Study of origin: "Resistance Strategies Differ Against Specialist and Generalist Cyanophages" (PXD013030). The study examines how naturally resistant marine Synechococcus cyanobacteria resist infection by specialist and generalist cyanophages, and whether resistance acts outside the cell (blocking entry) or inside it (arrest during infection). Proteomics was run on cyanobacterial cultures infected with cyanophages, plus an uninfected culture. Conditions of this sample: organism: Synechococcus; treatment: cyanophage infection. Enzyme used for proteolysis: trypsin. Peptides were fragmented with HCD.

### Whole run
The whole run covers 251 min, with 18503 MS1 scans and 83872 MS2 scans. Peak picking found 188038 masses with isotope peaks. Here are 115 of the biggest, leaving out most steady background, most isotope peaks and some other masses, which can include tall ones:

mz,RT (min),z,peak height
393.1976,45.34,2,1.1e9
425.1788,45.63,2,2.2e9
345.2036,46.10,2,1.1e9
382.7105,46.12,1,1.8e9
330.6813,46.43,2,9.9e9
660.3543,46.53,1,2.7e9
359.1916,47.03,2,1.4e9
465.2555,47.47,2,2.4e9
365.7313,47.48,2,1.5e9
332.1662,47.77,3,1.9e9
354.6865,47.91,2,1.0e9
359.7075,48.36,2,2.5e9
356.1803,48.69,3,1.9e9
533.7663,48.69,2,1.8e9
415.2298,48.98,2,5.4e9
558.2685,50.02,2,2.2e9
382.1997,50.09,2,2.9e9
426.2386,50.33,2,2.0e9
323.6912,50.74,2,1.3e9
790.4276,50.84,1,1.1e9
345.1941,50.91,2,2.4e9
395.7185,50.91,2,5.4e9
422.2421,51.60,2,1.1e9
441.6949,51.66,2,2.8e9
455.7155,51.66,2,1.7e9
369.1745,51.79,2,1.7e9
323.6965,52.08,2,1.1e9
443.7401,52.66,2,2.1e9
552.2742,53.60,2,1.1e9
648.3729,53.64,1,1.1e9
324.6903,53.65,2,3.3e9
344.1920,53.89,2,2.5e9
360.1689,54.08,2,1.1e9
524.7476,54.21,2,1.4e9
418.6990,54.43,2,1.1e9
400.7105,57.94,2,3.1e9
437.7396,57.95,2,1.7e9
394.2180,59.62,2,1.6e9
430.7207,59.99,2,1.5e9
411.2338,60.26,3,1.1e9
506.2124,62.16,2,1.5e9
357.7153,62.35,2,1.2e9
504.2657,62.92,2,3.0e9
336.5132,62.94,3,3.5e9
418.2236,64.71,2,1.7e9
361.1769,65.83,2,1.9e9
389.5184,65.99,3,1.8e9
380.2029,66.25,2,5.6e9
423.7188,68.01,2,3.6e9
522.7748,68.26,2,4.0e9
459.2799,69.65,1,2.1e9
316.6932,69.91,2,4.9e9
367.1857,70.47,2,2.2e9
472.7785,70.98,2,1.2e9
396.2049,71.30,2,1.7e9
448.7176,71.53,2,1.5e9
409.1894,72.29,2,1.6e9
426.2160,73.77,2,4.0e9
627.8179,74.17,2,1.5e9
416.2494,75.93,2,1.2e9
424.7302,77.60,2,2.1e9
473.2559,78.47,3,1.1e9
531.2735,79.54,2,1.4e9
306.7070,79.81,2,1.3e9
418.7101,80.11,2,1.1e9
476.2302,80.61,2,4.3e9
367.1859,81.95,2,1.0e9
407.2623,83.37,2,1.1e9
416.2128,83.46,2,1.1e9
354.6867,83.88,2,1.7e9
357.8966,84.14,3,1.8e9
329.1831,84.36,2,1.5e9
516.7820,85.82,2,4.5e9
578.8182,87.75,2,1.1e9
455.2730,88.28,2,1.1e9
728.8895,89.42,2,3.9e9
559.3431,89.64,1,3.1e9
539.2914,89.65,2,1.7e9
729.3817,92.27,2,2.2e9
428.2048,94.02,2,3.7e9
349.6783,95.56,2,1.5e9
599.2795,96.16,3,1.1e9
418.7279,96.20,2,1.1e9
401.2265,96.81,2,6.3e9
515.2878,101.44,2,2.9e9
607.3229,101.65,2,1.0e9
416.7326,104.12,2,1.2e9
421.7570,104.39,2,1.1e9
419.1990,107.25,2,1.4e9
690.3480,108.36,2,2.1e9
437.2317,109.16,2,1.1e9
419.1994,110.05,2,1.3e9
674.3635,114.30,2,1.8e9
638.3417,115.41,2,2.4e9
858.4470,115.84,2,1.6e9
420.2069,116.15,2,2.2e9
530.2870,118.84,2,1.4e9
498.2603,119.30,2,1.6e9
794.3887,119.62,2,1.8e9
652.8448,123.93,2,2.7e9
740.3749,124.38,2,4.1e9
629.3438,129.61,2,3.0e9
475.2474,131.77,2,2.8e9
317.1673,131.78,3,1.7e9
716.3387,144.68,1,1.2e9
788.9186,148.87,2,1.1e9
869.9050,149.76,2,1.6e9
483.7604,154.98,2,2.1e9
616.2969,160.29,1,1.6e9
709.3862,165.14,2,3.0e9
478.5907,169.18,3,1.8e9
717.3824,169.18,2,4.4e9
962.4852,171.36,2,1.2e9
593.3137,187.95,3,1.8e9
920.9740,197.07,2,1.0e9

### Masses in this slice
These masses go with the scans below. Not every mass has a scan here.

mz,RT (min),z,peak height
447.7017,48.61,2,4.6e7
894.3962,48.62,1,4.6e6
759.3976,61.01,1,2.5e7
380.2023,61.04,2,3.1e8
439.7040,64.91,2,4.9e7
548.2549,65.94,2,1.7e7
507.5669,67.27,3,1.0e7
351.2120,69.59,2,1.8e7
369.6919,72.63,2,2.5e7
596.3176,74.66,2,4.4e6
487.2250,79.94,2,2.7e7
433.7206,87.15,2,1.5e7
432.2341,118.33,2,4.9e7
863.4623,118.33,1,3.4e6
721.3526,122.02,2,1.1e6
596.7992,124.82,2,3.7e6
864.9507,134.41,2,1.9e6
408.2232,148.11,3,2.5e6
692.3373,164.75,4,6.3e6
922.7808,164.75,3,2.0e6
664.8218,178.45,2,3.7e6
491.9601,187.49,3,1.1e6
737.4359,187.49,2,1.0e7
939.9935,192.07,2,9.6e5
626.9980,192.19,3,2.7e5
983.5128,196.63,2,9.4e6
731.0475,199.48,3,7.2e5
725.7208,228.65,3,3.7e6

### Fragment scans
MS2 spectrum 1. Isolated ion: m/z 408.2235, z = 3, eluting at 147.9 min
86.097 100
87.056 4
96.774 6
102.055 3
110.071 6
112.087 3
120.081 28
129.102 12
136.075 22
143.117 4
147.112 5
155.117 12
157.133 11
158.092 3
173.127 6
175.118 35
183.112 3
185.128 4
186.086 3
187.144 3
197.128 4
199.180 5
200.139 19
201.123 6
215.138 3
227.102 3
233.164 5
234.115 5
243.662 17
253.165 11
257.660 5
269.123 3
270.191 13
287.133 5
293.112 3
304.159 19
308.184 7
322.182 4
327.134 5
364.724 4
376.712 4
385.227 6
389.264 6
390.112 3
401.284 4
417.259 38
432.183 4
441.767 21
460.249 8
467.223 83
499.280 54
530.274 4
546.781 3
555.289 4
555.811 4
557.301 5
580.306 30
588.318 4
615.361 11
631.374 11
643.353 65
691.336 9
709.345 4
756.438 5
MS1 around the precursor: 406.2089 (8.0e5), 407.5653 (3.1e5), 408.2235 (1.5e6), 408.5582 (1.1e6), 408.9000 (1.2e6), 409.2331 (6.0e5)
Peptide call: LRFPEIYER, 0.99
Fragment matches: 86.10 -> immonium L/I, 102.06 -> immonium E, 112.09 -> immonium R-NH3, 120.08 -> immonium F, 136.08 -> immonium Y, 158.09 -> y1-NH3, 175.12 -> y1, 227.10 -> internal PE, 234.12 -> y3++, 253.17 -> b2-NH3, 257.66 -> b4++, 270.19 -> b2, 287.13 -> y2-NH3, 293.11 -> internal YE, 304.16 -> y2, 322.18 -> b5++, 389.26 -> a3, 417.26 -> b3, 460.25 -> b7++, 467.22 -> y3, 546.78 -> y8-NH3++, 555.29 -> y8++, 580.31 -> y4, 615.36 -> a5, 643.35 -> b5, 691.34 -> y5-H2O, 709.35 -> y5, 756.44 -> b6

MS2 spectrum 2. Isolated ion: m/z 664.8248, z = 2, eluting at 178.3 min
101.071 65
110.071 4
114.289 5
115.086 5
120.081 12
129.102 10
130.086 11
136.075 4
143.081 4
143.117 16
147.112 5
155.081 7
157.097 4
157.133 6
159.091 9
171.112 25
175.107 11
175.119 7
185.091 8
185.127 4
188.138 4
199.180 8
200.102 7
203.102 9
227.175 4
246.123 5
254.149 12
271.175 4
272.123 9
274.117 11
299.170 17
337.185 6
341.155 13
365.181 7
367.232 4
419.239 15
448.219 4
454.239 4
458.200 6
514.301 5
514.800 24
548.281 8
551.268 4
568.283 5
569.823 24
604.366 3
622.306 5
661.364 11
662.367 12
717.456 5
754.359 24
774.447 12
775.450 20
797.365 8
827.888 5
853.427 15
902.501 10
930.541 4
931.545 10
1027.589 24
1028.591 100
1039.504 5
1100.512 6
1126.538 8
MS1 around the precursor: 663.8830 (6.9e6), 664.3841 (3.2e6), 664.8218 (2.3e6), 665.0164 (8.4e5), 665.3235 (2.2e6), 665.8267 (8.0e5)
Peptide call: TTSWVWNLHAN, 0.99
Fragment matches: 110.07 -> immonium H, 159.09 -> immonium W, 175.11 -> a2, 185.09 -> b2-H2O, 203.10 -> b2, 272.12 -> b3-H2O, 341.16 -> y3, 454.24 -> y4, 458.20 -> b4-H2O, 568.28 -> y5, 754.36 -> y6, 853.43 -> y7, 1039.50 -> y8, 1126.54 -> y9

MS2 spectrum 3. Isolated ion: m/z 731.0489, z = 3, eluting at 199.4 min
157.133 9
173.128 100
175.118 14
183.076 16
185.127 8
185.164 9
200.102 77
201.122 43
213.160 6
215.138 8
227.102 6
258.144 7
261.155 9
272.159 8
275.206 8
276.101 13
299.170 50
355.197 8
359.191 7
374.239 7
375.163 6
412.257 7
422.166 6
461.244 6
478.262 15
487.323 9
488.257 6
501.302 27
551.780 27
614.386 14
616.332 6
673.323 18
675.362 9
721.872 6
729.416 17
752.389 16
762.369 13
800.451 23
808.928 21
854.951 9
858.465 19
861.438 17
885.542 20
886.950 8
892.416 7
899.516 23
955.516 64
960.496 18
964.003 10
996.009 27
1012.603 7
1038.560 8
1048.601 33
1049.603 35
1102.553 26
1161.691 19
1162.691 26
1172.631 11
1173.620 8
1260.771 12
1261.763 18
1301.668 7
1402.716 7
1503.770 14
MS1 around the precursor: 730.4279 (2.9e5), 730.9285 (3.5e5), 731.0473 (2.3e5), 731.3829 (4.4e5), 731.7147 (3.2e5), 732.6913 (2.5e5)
Peptide call: SIAGM(+15.99)VLTTEC(+57.02)IVADLPEKK, 0.99
Fragment matches: 173.13 -> a2, 201.12 -> b2, 272.16 -> b3, 275.21 -> y2, 276.10 -> internal AGM(+15.99), 355.20 -> internal PEK, 461.24 -> internal M(+15.99)VLT, 501.30 -> y4, 614.39 -> y5, 729.42 -> y6, 752.39 -> y13++, 800.45 -> y7, 808.93 -> y14++, 858.47 -> y15++, 899.52 -> y8, 960.50 -> y17++, 996.01 -> y18++, 1012.60 -> y9, 1172.63 -> y10, 1301.67 -> y11, 1402.72 -> y12, 1503.77 -> y13

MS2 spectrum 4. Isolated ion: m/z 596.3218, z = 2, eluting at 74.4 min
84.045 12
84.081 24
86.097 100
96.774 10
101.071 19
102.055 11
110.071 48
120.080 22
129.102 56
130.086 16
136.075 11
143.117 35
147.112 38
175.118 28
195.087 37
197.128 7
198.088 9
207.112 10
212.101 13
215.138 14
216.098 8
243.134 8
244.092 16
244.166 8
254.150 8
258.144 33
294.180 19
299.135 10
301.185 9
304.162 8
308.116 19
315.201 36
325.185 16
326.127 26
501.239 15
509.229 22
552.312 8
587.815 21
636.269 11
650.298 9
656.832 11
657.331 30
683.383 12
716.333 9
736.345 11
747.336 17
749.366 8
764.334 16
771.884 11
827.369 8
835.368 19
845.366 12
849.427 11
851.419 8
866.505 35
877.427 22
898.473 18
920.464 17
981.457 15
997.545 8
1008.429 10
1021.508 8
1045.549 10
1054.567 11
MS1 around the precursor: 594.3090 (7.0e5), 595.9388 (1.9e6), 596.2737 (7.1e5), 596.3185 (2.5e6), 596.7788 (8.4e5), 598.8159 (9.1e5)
Peptide call: HGMPVQVQPAK, 0.90
Fragment matches: 84.05 -> immonium Q-NH3, 84.08 -> immonium K-NH3, 101.07 -> immonium Q, 110.07 -> immonium H, 129.10 -> y1-H2O, 130.09 -> y1-NH3, 147.11 -> y1, 195.09 -> b2, 308.12 -> b3-H2O, 315.20 -> y3, 325.19 -> internal PVQ, 326.13 -> b3, 552.31 -> internal PVQVQ, 650.30 -> b6, 749.37 -> b7, 866.51 -> y8, 877.43 -> b8, 997.55 -> y9, 1054.57 -> y10

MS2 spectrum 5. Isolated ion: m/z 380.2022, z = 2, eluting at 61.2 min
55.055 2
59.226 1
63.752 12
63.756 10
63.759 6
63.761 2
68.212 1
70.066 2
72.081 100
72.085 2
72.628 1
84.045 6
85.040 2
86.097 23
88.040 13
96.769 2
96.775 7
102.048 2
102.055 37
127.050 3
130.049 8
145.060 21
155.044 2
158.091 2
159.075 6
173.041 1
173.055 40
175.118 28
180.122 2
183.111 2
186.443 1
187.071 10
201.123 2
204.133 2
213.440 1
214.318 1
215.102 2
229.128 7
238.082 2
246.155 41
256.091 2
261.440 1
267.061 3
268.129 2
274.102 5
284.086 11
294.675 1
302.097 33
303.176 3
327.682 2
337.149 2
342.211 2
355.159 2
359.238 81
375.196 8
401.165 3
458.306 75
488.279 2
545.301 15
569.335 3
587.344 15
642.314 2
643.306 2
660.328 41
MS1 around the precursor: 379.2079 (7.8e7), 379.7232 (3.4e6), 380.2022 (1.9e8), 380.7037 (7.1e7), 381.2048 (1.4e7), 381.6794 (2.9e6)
Peptide call: DGEVIAR, 0.98
Fragment matches: 72.08 -> immonium V, 84.05 -> immonium E-H2O, 86.10 -> immonium L/I, 88.04 -> a1, 102.06 -> immonium E, 145.06 -> a2, 155.04 -> b2-H2O, 158.09 -> y1-NH3, 159.08 -> internal GE-CO, 173.06 -> b2, 175.12 -> y1, 187.07 -> internal GE, 229.13 -> y2-NH3, 246.16 -> y2, 274.10 -> a3, 284.09 -> b3-H2O, 302.10 -> b3, 342.21 -> y3-NH3, 359.24 -> y3, 401.17 -> b4, 458.31 -> y4, 569.34 -> y5-H2O, 587.34 -> y5

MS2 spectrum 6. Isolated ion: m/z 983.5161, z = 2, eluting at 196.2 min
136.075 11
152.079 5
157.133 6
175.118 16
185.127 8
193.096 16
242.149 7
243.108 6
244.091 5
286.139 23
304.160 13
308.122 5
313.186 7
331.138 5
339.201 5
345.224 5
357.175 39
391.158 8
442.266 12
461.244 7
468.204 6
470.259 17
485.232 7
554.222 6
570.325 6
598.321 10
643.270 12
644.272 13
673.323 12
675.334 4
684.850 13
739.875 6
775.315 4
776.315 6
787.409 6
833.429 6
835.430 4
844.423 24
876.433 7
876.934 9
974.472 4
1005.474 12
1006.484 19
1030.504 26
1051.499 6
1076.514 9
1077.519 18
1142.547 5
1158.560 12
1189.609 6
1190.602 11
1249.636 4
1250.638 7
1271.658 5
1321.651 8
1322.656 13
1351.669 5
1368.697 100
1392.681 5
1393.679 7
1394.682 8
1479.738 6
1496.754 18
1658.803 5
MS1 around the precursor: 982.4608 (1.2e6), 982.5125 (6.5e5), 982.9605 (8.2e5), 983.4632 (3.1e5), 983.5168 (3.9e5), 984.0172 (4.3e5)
Peptide call: DGIALQPLQWGGGQEAGLR, 0.90
Fragment matches: 157.13 -> internal IA-CO, 175.12 -> y1, 185.13 -> internal IA, 242.15 -> internal LQ, 243.11 -> internal GGQ, 286.14 -> b3, 313.19 -> internal ALQ, 339.20 -> internal LQP, 345.22 -> y3, 357.18 -> b4, 442.27 -> a5, 470.26 -> b5, 570.33 -> a6, 598.32 -> b6, 684.85 -> y13++, 739.88 -> y14-H2O++, 787.41 -> y8, 844.42 -> y9, 1030.50 -> y10, 1158.56 -> y11, 1351.67 -> y13-NH3, 1368.70 -> y13, 1479.74 -> y14-NH3, 1496.75 -> y14

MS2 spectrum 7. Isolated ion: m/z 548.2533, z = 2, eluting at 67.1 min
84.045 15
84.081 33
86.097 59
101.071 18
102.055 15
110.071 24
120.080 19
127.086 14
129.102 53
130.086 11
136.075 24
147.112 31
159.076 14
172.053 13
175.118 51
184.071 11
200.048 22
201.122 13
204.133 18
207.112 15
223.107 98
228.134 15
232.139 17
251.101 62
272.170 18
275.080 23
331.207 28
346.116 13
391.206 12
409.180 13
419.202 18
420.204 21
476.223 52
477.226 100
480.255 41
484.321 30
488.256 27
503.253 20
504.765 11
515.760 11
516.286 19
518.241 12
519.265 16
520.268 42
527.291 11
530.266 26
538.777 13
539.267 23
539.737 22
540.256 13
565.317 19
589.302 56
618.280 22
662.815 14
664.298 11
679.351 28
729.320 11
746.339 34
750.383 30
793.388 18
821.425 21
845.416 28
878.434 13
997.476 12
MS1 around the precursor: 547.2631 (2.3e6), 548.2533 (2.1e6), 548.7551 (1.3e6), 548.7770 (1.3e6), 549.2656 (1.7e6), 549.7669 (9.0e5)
Peptide call: (+57.02)-C(+57.02)GAAYVNQR, 0.40
Fragment matches: 84.05 -> immonium Q-NH3, 101.07 -> immonium Q, 136.08 -> immonium Y, 175.12 -> y1, 275.08 -> b2, 346.12 -> b3, 516.29 -> y4, 539.74 -> precursor-NH3++, 679.35 -> y5, 750.38 -> y6, 821.43 -> y7, 878.43 -> y8

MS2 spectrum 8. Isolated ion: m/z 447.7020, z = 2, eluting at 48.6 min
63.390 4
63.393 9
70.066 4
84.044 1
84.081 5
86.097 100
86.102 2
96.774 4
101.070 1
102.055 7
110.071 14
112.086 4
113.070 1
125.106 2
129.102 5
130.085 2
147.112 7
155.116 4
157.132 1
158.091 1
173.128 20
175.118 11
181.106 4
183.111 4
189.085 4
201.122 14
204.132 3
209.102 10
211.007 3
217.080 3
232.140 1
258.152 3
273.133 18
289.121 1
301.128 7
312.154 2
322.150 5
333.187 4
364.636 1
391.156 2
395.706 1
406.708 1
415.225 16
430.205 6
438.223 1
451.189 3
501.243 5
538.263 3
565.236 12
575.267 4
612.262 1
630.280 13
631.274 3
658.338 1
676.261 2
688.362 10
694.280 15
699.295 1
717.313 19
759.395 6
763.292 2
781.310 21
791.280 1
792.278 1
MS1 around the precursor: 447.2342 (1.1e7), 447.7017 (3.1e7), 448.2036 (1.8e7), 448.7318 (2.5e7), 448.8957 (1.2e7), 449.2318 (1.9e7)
Peptide call: LSENEM(+15.99)R, 0.99
Fragment matches: 84.04 -> immonium E-H2O, 86.10 -> immonium L/I, 102.06 -> immonium E, 112.09 -> immonium R-NH3, 158.09 -> y1-NH3, 173.13 -> a2, 175.12 -> y1, 183.11 -> b2-H2O, 189.09 -> internal SE-CO, 201.12 -> b2, 217.08 -> internal SE, 258.15 -> y2-CH4SO, 312.15 -> b3-H2O, 322.15 -> y2, 391.16 -> y6++, 451.19 -> y3, 501.24 -> y4-CH4SO, 565.24 -> y4, 630.28 -> y5-CH4SO, 676.26 -> y5-H2O, 694.28 -> y5, 717.31 -> y6-CH4SO, 763.29 -> y6-H2O, 781.31 -> y6

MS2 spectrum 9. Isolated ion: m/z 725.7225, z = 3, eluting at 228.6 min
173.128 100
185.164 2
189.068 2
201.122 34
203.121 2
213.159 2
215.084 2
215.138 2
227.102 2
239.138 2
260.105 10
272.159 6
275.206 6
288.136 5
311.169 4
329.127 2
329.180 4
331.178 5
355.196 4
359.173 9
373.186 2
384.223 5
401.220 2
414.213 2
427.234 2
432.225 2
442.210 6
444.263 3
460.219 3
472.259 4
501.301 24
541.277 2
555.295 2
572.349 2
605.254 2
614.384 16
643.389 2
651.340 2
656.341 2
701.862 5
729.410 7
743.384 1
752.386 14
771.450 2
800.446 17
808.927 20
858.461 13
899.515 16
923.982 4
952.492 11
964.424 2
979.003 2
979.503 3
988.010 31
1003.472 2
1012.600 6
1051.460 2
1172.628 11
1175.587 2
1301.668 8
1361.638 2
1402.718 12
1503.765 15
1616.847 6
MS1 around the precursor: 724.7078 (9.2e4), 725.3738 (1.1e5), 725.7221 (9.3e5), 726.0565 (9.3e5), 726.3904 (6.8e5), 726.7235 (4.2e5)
Relative to scan 3, the neutral mass is about 15.98 Da lighter. The peaks in common include scan 3's y9, y10, y11, y12, y13, y13++, y14++ and y15++. Shifted by that mass, divided by the ion's charge: scan 3's y17++ to 952.49, y18++ to 988.01.
Peptide call: SIAGMVLTTEC(+57.02)IVADLPEKK, 0.90
Fragment matches: 173.13 -> a2, 185.16 -> internal VL-CO, 189.07 -> internal GM, 201.12 -> b2, 213.16 -> internal VL, 215.14 -> internal LT, 227.10 -> internal PE, 260.11 -> internal AGM, 272.16 -> b3, 275.21 -> y2, 288.14 -> internal GMV, 311.17 -> b4-H2O, 329.18 -> b4, 355.20 -> internal PEK, 359.17 -> internal AGMV, 373.19 -> internal C(+57.02)IV, 401.22 -> internal GMVL, 432.23 -> a5, 442.21 -> b5-H2O, 460.22 -> b5, 501.30 -> y4, 541.28 -> b6-H2O, 614.38 -> y5, 651.34 -> y11++, 701.86 -> y12++, 729.41 -> y6, 743.38 -> y13-H2O++, 752.39 -> y13++, 800.45 -> y7, 808.93 -> y14++, 858.46 -> y15++, 899.52 -> y8, 923.98 -> y16++, 952.49 -> y17++, 979.00 -> y18-H2O++, 979.50 -> y18-NH3++, 988.01 -> y18++, 1012.60 -> y9, 1172.63 -> y10, 1301.67 -> y11, 1402.72 -> y12, 1503.77 -> y13, 1616.85 -> y14

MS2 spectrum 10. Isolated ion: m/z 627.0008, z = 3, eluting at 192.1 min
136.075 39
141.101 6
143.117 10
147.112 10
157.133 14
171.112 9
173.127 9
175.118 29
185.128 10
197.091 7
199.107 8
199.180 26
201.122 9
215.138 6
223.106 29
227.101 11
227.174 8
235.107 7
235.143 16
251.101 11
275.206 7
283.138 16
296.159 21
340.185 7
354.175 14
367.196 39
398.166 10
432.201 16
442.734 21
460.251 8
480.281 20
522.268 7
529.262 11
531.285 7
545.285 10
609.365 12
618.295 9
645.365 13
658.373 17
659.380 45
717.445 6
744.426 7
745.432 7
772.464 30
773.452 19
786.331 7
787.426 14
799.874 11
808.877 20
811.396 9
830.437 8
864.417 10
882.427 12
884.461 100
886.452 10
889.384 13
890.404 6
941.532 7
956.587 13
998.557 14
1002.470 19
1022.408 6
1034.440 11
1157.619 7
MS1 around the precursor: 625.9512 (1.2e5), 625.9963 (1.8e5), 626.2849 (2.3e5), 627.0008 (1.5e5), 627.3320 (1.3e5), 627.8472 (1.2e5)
Peptide call: EQTGLPANALPELLPC(+57.02)R, 0.90
Fragment matches: 175.12 -> y1, 283.14 -> internal PAN, 340.19 -> internal LPE, 354.18 -> internal PANA, 398.17 -> b4-H2O, 432.20 -> y3, 442.73 -> y7++, 529.26 -> b5, 545.29 -> y4, 658.37 -> y5, 811.40 -> b8, 864.42 -> b9-H2O, 882.43 -> b9, 884.46 -> y7

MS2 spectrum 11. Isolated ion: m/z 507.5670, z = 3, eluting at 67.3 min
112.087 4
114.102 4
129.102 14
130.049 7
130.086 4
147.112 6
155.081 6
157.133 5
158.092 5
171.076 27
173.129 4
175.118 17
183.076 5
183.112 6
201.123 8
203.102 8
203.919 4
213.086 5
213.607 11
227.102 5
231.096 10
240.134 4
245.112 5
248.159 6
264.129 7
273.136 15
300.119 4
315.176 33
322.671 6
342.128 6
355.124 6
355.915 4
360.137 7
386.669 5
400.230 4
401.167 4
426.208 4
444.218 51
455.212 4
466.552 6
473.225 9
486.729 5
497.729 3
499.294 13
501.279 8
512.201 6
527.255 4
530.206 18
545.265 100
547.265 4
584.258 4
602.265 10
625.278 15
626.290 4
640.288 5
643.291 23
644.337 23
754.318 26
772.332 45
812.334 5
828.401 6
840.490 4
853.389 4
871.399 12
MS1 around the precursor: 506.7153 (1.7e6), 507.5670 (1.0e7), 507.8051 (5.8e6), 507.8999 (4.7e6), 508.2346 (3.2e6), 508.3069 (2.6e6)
Peptide call: none found

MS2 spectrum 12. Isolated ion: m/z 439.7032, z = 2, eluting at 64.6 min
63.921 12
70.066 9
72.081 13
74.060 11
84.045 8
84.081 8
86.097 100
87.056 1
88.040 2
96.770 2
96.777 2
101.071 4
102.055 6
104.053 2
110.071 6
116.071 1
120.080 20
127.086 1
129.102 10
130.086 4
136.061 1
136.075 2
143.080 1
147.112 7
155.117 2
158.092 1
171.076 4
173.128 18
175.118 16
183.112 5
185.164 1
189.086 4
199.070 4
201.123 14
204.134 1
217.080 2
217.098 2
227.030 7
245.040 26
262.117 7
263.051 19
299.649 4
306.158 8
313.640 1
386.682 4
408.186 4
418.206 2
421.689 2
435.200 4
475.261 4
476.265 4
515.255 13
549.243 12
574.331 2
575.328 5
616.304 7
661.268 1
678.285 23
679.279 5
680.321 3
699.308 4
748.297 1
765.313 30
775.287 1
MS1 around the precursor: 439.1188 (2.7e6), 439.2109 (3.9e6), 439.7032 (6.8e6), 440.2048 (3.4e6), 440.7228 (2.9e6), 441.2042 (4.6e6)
Relative to scan 8, the neutral mass is about 16.00 Da lighter. The peaks in common include scan 8's b2 and y1. Shifted by that mass: scan 8's y2 to 306.16, y3 to 435.20, y4 to 549.24, y5 to 678.29, y6 to 765.31.
Peptide call: LSENEMR, 0.99
Fragment matches: 84.05 -> immonium E-H2O, 86.10 -> immonium L/I, 87.06 -> immonium N, 102.06 -> immonium E, 104.05 -> immonium M, 158.09 -> y1-NH3, 173.13 -> a2, 175.12 -> y1, 183.11 -> b2-H2O, 189.09 -> internal SE-CO, 199.07 -> internal SE-H2O, 201.12 -> b2, 217.08 -> internal SE, 306.16 -> y2, 435.20 -> y3, 549.24 -> y4, 678.29 -> y5, 765.31 -> y6

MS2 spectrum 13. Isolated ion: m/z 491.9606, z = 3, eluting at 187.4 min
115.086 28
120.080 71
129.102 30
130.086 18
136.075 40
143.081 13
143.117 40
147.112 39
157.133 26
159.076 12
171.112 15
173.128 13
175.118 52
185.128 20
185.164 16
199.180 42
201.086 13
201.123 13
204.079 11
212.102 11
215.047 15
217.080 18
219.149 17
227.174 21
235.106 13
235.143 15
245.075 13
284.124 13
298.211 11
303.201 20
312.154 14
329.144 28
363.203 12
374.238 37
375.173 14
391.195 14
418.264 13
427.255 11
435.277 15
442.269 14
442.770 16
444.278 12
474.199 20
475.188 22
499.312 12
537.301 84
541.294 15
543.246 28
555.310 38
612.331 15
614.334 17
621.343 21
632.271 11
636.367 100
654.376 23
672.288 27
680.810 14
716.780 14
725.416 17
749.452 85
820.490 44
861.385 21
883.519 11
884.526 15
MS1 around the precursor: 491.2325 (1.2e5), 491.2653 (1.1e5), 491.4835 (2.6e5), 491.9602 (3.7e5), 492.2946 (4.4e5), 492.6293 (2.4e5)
Peptide call: ILAEQVAIVYAGVK, 0.99
Fragment matches: 129.10 -> y1-H2O, 130.09 -> y1-NH3, 136.08 -> immonium Y, 143.12 -> internal VA-CO, 147.11 -> y1, 157.13 -> internal LA-CO, 171.11 -> internal VA, 185.13 -> internal LA, 199.18 -> a2, 201.09 -> internal AE, 227.17 -> b2, 235.11 -> internal YA, 298.21 -> b3, 303.20 -> y3, 329.14 -> internal AEQ, 374.24 -> y4, 391.20 -> internal VYAG, 427.26 -> b4, 537.30 -> y5, 555.31 -> b5, 636.37 -> y6, 654.38 -> b6, 725.42 -> b7, 749.45 -> y7, 820.49 -> y8

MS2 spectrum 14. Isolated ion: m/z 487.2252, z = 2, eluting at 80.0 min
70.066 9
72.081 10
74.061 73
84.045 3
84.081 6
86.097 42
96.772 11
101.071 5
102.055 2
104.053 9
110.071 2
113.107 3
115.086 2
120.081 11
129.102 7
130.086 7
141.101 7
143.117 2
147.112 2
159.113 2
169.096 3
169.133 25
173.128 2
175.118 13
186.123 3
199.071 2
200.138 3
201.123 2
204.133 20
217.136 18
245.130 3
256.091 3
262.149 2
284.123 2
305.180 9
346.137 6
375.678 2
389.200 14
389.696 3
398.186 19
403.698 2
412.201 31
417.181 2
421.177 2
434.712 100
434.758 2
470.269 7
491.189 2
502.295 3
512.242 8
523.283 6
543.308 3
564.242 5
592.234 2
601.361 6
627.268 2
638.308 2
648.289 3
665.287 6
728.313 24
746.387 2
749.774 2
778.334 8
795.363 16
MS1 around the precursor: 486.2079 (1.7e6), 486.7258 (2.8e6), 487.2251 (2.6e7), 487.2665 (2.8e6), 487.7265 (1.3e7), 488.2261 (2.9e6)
Peptide call: LMTDSYSR picked at isotope +1, 0.75
Fragment matches: 74.06 -> immonium T, 86.10 -> immonium L/I, 104.05 -> immonium M, 175.12 -> y1, 217.14 -> a2, 245.13 -> b2, 262.15 -> y2, 421.18 -> y7-H2O++, 512.24 -> y4, 627.27 -> y5, 728.31 -> y6

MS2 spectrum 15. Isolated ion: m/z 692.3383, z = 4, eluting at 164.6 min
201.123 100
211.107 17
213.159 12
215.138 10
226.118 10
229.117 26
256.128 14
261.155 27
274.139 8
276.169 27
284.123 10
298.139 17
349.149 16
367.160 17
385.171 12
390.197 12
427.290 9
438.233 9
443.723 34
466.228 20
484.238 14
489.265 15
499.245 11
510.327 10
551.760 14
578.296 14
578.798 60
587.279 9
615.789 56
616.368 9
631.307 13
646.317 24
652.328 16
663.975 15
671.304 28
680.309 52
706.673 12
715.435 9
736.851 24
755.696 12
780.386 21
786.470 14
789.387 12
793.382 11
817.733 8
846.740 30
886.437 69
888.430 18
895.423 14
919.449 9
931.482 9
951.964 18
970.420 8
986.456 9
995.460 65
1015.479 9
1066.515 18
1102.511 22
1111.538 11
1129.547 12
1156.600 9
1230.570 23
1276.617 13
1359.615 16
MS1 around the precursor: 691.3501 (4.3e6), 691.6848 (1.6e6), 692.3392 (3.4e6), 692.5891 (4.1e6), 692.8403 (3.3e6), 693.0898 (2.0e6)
Peptide call: EVSSVFKPGESFIEGASEPHYVENK, 0.99
Fragment matches: 201.12 -> a2, 211.11 -> b2-H2O, 229.12 -> b2, 256.13 -> internal VSS-H2O, 261.16 -> y2, 274.14 -> internal VSS, 276.17 -> internal FK, 284.12 -> internal PGE, 298.14 -> b3-H2O, 385.17 -> b4-H2O, 390.20 -> y3, 443.72 -> y7++, 484.24 -> b5-H2O, 489.27 -> y4, 551.76 -> y9++, 587.28 -> y10++, 615.79 -> y11++, 631.31 -> b6-H2O, 652.33 -> y5, 663.98 -> y18+++, 671.30 -> y12-H2O++, 680.31 -> y12++, 706.67 -> y19+++, 736.85 -> y13++, 755.70 -> y20+++, 789.39 -> y6, 817.73 -> y22+++, 846.74 -> y23+++, 886.44 -> y7, 931.48 -> b9, 986.46 -> y18-H2O++, 995.46 -> y18++, 1015.48 -> y8, 1102.51 -> y9, 1129.55 -> b11-H2O, 1230.57 -> y11, 1276.62 -> b12-H2O, 1359.62 -> y12

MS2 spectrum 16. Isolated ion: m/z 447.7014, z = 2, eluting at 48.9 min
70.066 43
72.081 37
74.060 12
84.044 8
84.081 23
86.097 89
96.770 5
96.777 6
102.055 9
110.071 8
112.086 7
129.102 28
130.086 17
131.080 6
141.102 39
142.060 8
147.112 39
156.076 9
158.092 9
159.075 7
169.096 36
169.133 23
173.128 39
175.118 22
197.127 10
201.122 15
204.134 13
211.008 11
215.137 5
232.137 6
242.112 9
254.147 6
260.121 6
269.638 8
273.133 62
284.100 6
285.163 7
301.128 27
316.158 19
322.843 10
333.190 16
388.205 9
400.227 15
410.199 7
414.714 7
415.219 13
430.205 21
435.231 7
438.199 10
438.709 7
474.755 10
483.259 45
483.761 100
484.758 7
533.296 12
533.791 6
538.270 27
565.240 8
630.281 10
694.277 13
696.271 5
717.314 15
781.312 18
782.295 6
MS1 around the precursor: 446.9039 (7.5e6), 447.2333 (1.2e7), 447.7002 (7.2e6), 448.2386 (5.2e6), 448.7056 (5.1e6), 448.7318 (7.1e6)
The same precursor as scan 8 and at about the same time. Recurring here: that scan's b2, y1, y4, y5 and y6.
Peptide call: LSENEM(+15.99)R, 0.98
Fragment matches: 84.04 -> immonium E-H2O, 86.10 -> immonium L/I, 102.06 -> immonium E, 112.09 -> immonium R-NH3, 158.09 -> y1-NH3, 173.13 -> a2, 175.12 -> y1, 201.12 -> b2, 565.24 -> y4, 630.28 -> y5-CH4SO, 694.28 -> y5, 717.31 -> y6-CH4SO, 781.31 -> y6

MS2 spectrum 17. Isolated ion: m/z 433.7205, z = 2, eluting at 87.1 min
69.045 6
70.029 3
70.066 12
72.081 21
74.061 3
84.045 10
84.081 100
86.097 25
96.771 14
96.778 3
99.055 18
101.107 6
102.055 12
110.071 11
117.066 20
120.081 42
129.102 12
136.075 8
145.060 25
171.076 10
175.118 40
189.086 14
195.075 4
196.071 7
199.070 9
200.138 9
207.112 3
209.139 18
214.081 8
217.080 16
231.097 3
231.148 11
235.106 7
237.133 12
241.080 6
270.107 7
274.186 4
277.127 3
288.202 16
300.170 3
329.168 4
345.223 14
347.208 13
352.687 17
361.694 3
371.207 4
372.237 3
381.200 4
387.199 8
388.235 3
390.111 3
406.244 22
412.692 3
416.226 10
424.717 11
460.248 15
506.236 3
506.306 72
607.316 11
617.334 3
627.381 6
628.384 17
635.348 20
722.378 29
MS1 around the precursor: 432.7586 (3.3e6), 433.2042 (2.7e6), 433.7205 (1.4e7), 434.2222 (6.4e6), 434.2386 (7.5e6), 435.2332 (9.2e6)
Peptide call: GSSEAFIR, 0.75
Fragment matches: 84.05 -> immonium E-H2O, 86.10 -> immonium L/I, 102.06 -> immonium E, 117.07 -> a2, 120.08 -> immonium F, 145.06 -> b2, 175.12 -> y1, 214.08 -> b3-H2O, 288.20 -> y2, 352.69 -> y6-H2O++, 361.69 -> y6++, 424.72 -> precursor-H2O++, 506.31 -> y4, 617.33 -> y5-H2O, 635.35 -> y5, 722.38 -> y6

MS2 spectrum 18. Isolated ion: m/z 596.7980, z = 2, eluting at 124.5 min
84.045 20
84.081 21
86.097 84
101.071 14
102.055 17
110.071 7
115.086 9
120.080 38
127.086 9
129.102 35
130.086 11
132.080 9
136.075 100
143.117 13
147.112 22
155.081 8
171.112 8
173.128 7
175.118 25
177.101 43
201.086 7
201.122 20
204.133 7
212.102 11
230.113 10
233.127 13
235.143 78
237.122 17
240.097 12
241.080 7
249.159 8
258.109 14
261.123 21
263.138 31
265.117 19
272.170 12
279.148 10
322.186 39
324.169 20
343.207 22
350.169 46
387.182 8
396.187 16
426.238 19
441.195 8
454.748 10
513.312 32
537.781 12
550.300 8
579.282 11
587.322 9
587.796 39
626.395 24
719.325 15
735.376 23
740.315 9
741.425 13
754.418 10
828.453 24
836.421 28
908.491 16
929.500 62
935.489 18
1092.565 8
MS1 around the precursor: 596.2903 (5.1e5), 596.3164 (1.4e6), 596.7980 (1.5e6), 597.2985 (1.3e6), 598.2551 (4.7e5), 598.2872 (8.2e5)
Peptide call: QEVTGQLDFR, 0.99
Fragment matches: 84.05 -> immonium E-H2O, 86.10 -> immonium L/I, 101.07 -> a1, 102.06 -> immonium E, 120.08 -> immonium F, 175.12 -> y1, 230.11 -> a2, 240.10 -> b2-H2O, 241.08 -> b2-NH3, 258.11 -> b2, 322.19 -> y2, 441.20 -> b4-NH3, 550.30 -> y4, 587.80 -> precursor-H2O++, 735.38 -> y6, 836.42 -> y7, 935.49 -> y8

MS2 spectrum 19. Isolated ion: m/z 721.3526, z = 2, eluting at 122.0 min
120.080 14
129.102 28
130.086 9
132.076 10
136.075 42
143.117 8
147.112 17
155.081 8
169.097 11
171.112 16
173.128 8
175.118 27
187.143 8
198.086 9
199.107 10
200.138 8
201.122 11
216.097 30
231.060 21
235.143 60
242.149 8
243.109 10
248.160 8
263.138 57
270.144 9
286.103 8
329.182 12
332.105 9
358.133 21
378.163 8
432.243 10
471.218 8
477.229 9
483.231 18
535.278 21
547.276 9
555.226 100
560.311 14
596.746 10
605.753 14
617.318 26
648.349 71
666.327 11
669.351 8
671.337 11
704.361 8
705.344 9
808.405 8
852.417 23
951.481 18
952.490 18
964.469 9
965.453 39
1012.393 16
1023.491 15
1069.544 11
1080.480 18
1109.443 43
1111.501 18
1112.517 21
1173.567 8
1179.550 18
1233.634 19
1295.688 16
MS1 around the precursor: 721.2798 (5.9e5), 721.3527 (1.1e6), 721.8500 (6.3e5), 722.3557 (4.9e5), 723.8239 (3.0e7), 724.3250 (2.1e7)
Peptide call: SGALC(+57.02)VEYGTQVR picked at isotope +2, 0.99
Fragment matches: 136.08 -> immonium Y, 175.12 -> y1, 198.09 -> b3-H2O, 216.10 -> b3, 329.18 -> b4, 560.31 -> y5, 852.42 -> y7, 951.48 -> y8, 952.49 -> y8 M+1, 1111.50 -> y9

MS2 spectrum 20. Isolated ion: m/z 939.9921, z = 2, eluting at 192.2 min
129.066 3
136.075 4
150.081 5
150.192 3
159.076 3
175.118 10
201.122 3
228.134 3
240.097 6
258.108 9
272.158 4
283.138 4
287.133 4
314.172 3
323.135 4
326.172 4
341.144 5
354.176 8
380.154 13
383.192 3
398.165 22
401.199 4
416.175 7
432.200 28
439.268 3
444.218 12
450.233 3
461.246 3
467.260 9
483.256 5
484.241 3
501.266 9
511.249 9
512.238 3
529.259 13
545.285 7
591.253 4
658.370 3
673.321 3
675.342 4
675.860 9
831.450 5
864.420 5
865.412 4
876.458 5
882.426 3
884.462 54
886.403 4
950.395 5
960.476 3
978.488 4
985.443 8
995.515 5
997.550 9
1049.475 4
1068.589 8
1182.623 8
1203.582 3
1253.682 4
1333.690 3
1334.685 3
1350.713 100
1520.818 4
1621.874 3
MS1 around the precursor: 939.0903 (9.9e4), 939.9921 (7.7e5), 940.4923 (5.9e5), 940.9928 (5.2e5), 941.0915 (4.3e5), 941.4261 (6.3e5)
The same neutral mass as scan 10, in a different charge state and at about the same time. Recurring here: that scan's b5, b9, y1, y3, y4, y5 and y7.
Peptide call: EQTGLPANALPELLPC(+57.02)R, 0.99
Fragment matches: 159.08 -> internal TG, 175.12 -> y1, 240.10 -> b2-H2O, 258.11 -> b2, 272.16 -> internal TGL, 283.14 -> internal PAN, 287.13 -> internal QTG, 341.14 -> b3-H2O, 354.18 -> internal PANA, 398.17 -> b4-H2O, 416.18 -> b4, 432.20 -> y3, 467.26 -> internal PANAL, 501.27 -> a5, 511.25 -> b5-H2O, 512.24 -> b5-NH3, 529.26 -> b5, 545.29 -> y4, 658.37 -> y5, 675.86 -> y12++, 864.42 -> b9-H2O, 882.43 -> b9, 884.46 -> y7, 978.49 -> b10-NH3, 995.52 -> b10, 997.55 -> y8, 1068.59 -> y9, 1182.62 -> y10, 1203.58 -> b12-H2O, 1333.69 -> y12-NH3, 1334.69 -> b13, 1350.71 -> y12, 1520.82 -> y14, 1621.87 -> y15

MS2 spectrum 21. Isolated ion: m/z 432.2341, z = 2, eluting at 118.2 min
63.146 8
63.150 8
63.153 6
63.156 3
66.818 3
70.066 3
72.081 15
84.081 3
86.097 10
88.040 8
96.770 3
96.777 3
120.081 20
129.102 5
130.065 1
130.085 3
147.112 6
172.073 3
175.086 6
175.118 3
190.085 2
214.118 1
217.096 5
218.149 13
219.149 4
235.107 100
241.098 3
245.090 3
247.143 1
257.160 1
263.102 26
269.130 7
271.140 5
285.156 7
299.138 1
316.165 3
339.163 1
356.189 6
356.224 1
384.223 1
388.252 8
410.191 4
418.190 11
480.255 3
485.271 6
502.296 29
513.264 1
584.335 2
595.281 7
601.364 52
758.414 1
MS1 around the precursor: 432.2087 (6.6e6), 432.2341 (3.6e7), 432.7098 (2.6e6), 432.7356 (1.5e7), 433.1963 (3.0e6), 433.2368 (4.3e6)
Peptide call: DFVNGLAK, 0.99
Fragment matches: 72.08 -> immonium V, 84.08 -> immonium K-NH3, 86.10 -> immonium L/I, 88.04 -> a1, 120.08 -> immonium F, 129.10 -> y1-H2O, 130.09 -> y1-NH3, 147.11 -> y1, 214.12 -> internal VN, 218.15 -> y2, 219.15 -> internal FV-CO, 235.11 -> a2, 245.09 -> b2-H2O, 247.14 -> internal FV, 263.10 -> b2, 271.14 -> internal VNG, 285.16 -> internal NGL, 356.19 -> internal NGLA, 384.22 -> internal VNGL, 388.25 -> y4, 485.27 -> y5-NH3, 502.30 -> y5, 584.34 -> y6-NH3, 601.36 -> y6

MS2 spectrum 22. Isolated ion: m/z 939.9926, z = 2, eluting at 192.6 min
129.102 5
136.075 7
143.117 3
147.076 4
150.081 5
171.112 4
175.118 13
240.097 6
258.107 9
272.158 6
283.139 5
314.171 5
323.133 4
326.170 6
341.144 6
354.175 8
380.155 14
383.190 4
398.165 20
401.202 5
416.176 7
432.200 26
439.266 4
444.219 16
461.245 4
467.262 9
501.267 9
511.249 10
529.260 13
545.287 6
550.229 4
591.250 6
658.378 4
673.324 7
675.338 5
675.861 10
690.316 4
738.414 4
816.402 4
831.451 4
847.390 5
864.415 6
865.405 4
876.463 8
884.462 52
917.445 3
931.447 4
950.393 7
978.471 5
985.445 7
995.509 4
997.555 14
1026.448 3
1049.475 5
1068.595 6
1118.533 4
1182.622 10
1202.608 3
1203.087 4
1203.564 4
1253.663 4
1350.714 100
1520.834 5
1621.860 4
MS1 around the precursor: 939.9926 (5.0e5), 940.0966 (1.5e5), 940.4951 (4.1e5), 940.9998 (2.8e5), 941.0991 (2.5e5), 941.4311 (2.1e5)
Same precursor as scan 20 and at about the same time. Recurring here: scan 20's y4, y7, y8, y10, y12, y12++, y14 and y15.
Peptide call: EQTGLPANALPELLPC(+57.02)R, 0.99
Fragment matches: 143.12 -> internal GL-CO, 171.11 -> internal GL, 175.12 -> y1, 240.10 -> b2-H2O, 258.11 -> b2, 272.16 -> internal TGL, 283.14 -> internal PAN, 341.14 -> b3-H2O, 354.18 -> internal PANA, 398.17 -> b4-H2O, 416.18 -> b4, 432.20 -> y3, 467.26 -> internal PANAL, 501.27 -> a5, 511.25 -> b5-H2O, 529.26 -> b5, 545.29 -> y4, 675.86 -> y12++, 864.42 -> b9-H2O, 865.41 -> b9-NH3, 884.46 -> y7, 995.51 -> b10, 997.56 -> y8, 1182.62 -> y10, 1253.66 -> y11, 1350.71 -> y12, 1520.83 -> y14, 1621.86 -> y15

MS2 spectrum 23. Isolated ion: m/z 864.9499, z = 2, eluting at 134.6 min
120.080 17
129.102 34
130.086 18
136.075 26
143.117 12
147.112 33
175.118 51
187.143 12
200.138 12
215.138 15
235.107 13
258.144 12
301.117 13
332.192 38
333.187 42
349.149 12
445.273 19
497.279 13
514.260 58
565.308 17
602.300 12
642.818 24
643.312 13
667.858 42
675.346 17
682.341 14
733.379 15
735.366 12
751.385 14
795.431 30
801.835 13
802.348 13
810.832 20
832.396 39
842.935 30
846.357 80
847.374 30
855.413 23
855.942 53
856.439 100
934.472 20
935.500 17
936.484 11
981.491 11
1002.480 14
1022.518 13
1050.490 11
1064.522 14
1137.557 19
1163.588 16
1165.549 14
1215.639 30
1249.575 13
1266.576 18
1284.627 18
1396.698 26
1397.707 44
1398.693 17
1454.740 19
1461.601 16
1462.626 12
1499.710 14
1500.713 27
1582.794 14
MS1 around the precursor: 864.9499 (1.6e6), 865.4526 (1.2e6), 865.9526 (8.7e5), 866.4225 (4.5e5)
Peptide call: REVEPALGNGNFLGQK, 0.99
Fragment matches: 120.08 -> immonium F, 129.10 -> y1-H2O, 130.09 -> y1-NH3, 147.11 -> y1, 258.14 -> y2-NH3, 332.19 -> y3, 445.27 -> y4, 514.26 -> b4, 642.82 -> b12++, 682.34 -> b6, 795.43 -> b7, 855.94 -> precursor-H2O++, 856.44 -> precursor-NH3++, 934.47 -> y9, 1137.56 -> b11, 1215.64 -> y12, 1284.63 -> b12, 1397.71 -> b13, 1454.74 -> b14, 1582.79 -> b15

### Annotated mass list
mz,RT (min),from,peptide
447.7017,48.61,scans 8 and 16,LSENEM(+15.99)R
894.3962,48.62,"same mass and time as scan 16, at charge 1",LSENEM(+15.99)R
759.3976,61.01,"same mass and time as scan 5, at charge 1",DGEVIAR
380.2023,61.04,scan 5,DGEVIAR
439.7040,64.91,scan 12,LSENEMR
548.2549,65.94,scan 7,(+57.02)-C(+57.02)GAAYVNQR (only a guess)
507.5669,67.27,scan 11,unknown
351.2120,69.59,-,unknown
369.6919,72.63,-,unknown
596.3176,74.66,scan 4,HGMPVQVQPAK
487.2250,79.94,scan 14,LMTDSYSR picked at isotope +1 (uncertain)
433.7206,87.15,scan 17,GSSEAFIR (uncertain)
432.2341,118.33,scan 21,DFVNGLAK
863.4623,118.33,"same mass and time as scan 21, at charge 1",DFVNGLAK
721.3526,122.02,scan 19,SGALC(+57.02)VEYGTQVR picked at isotope +2
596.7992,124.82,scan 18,QEVTGQLDFR
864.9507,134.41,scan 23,REVEPALGNGNFLGQK
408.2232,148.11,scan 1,LRFPEIYER
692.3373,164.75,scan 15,EVSSVFKPGESFIEGASEPHYVENK
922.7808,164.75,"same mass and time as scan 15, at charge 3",EVSSVFKPGESFIEGASEPHYVENK
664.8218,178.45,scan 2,TTSWVWNLHAN
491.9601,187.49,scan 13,ILAEQVAIVYAGVK
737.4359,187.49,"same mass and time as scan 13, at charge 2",ILAEQVAIVYAGVK
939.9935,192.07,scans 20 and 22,EQTGLPANALPELLPC(+57.02)R
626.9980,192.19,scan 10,EQTGLPANALPELLPC(+57.02)R
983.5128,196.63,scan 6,DGIALQPLQWGGGQEAGLR
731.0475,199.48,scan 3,SIAGM(+15.99)VLTTEC(+57.02)IVADLPEKK
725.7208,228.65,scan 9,SIAGMVLTTEC(+57.02)IVADLPEKK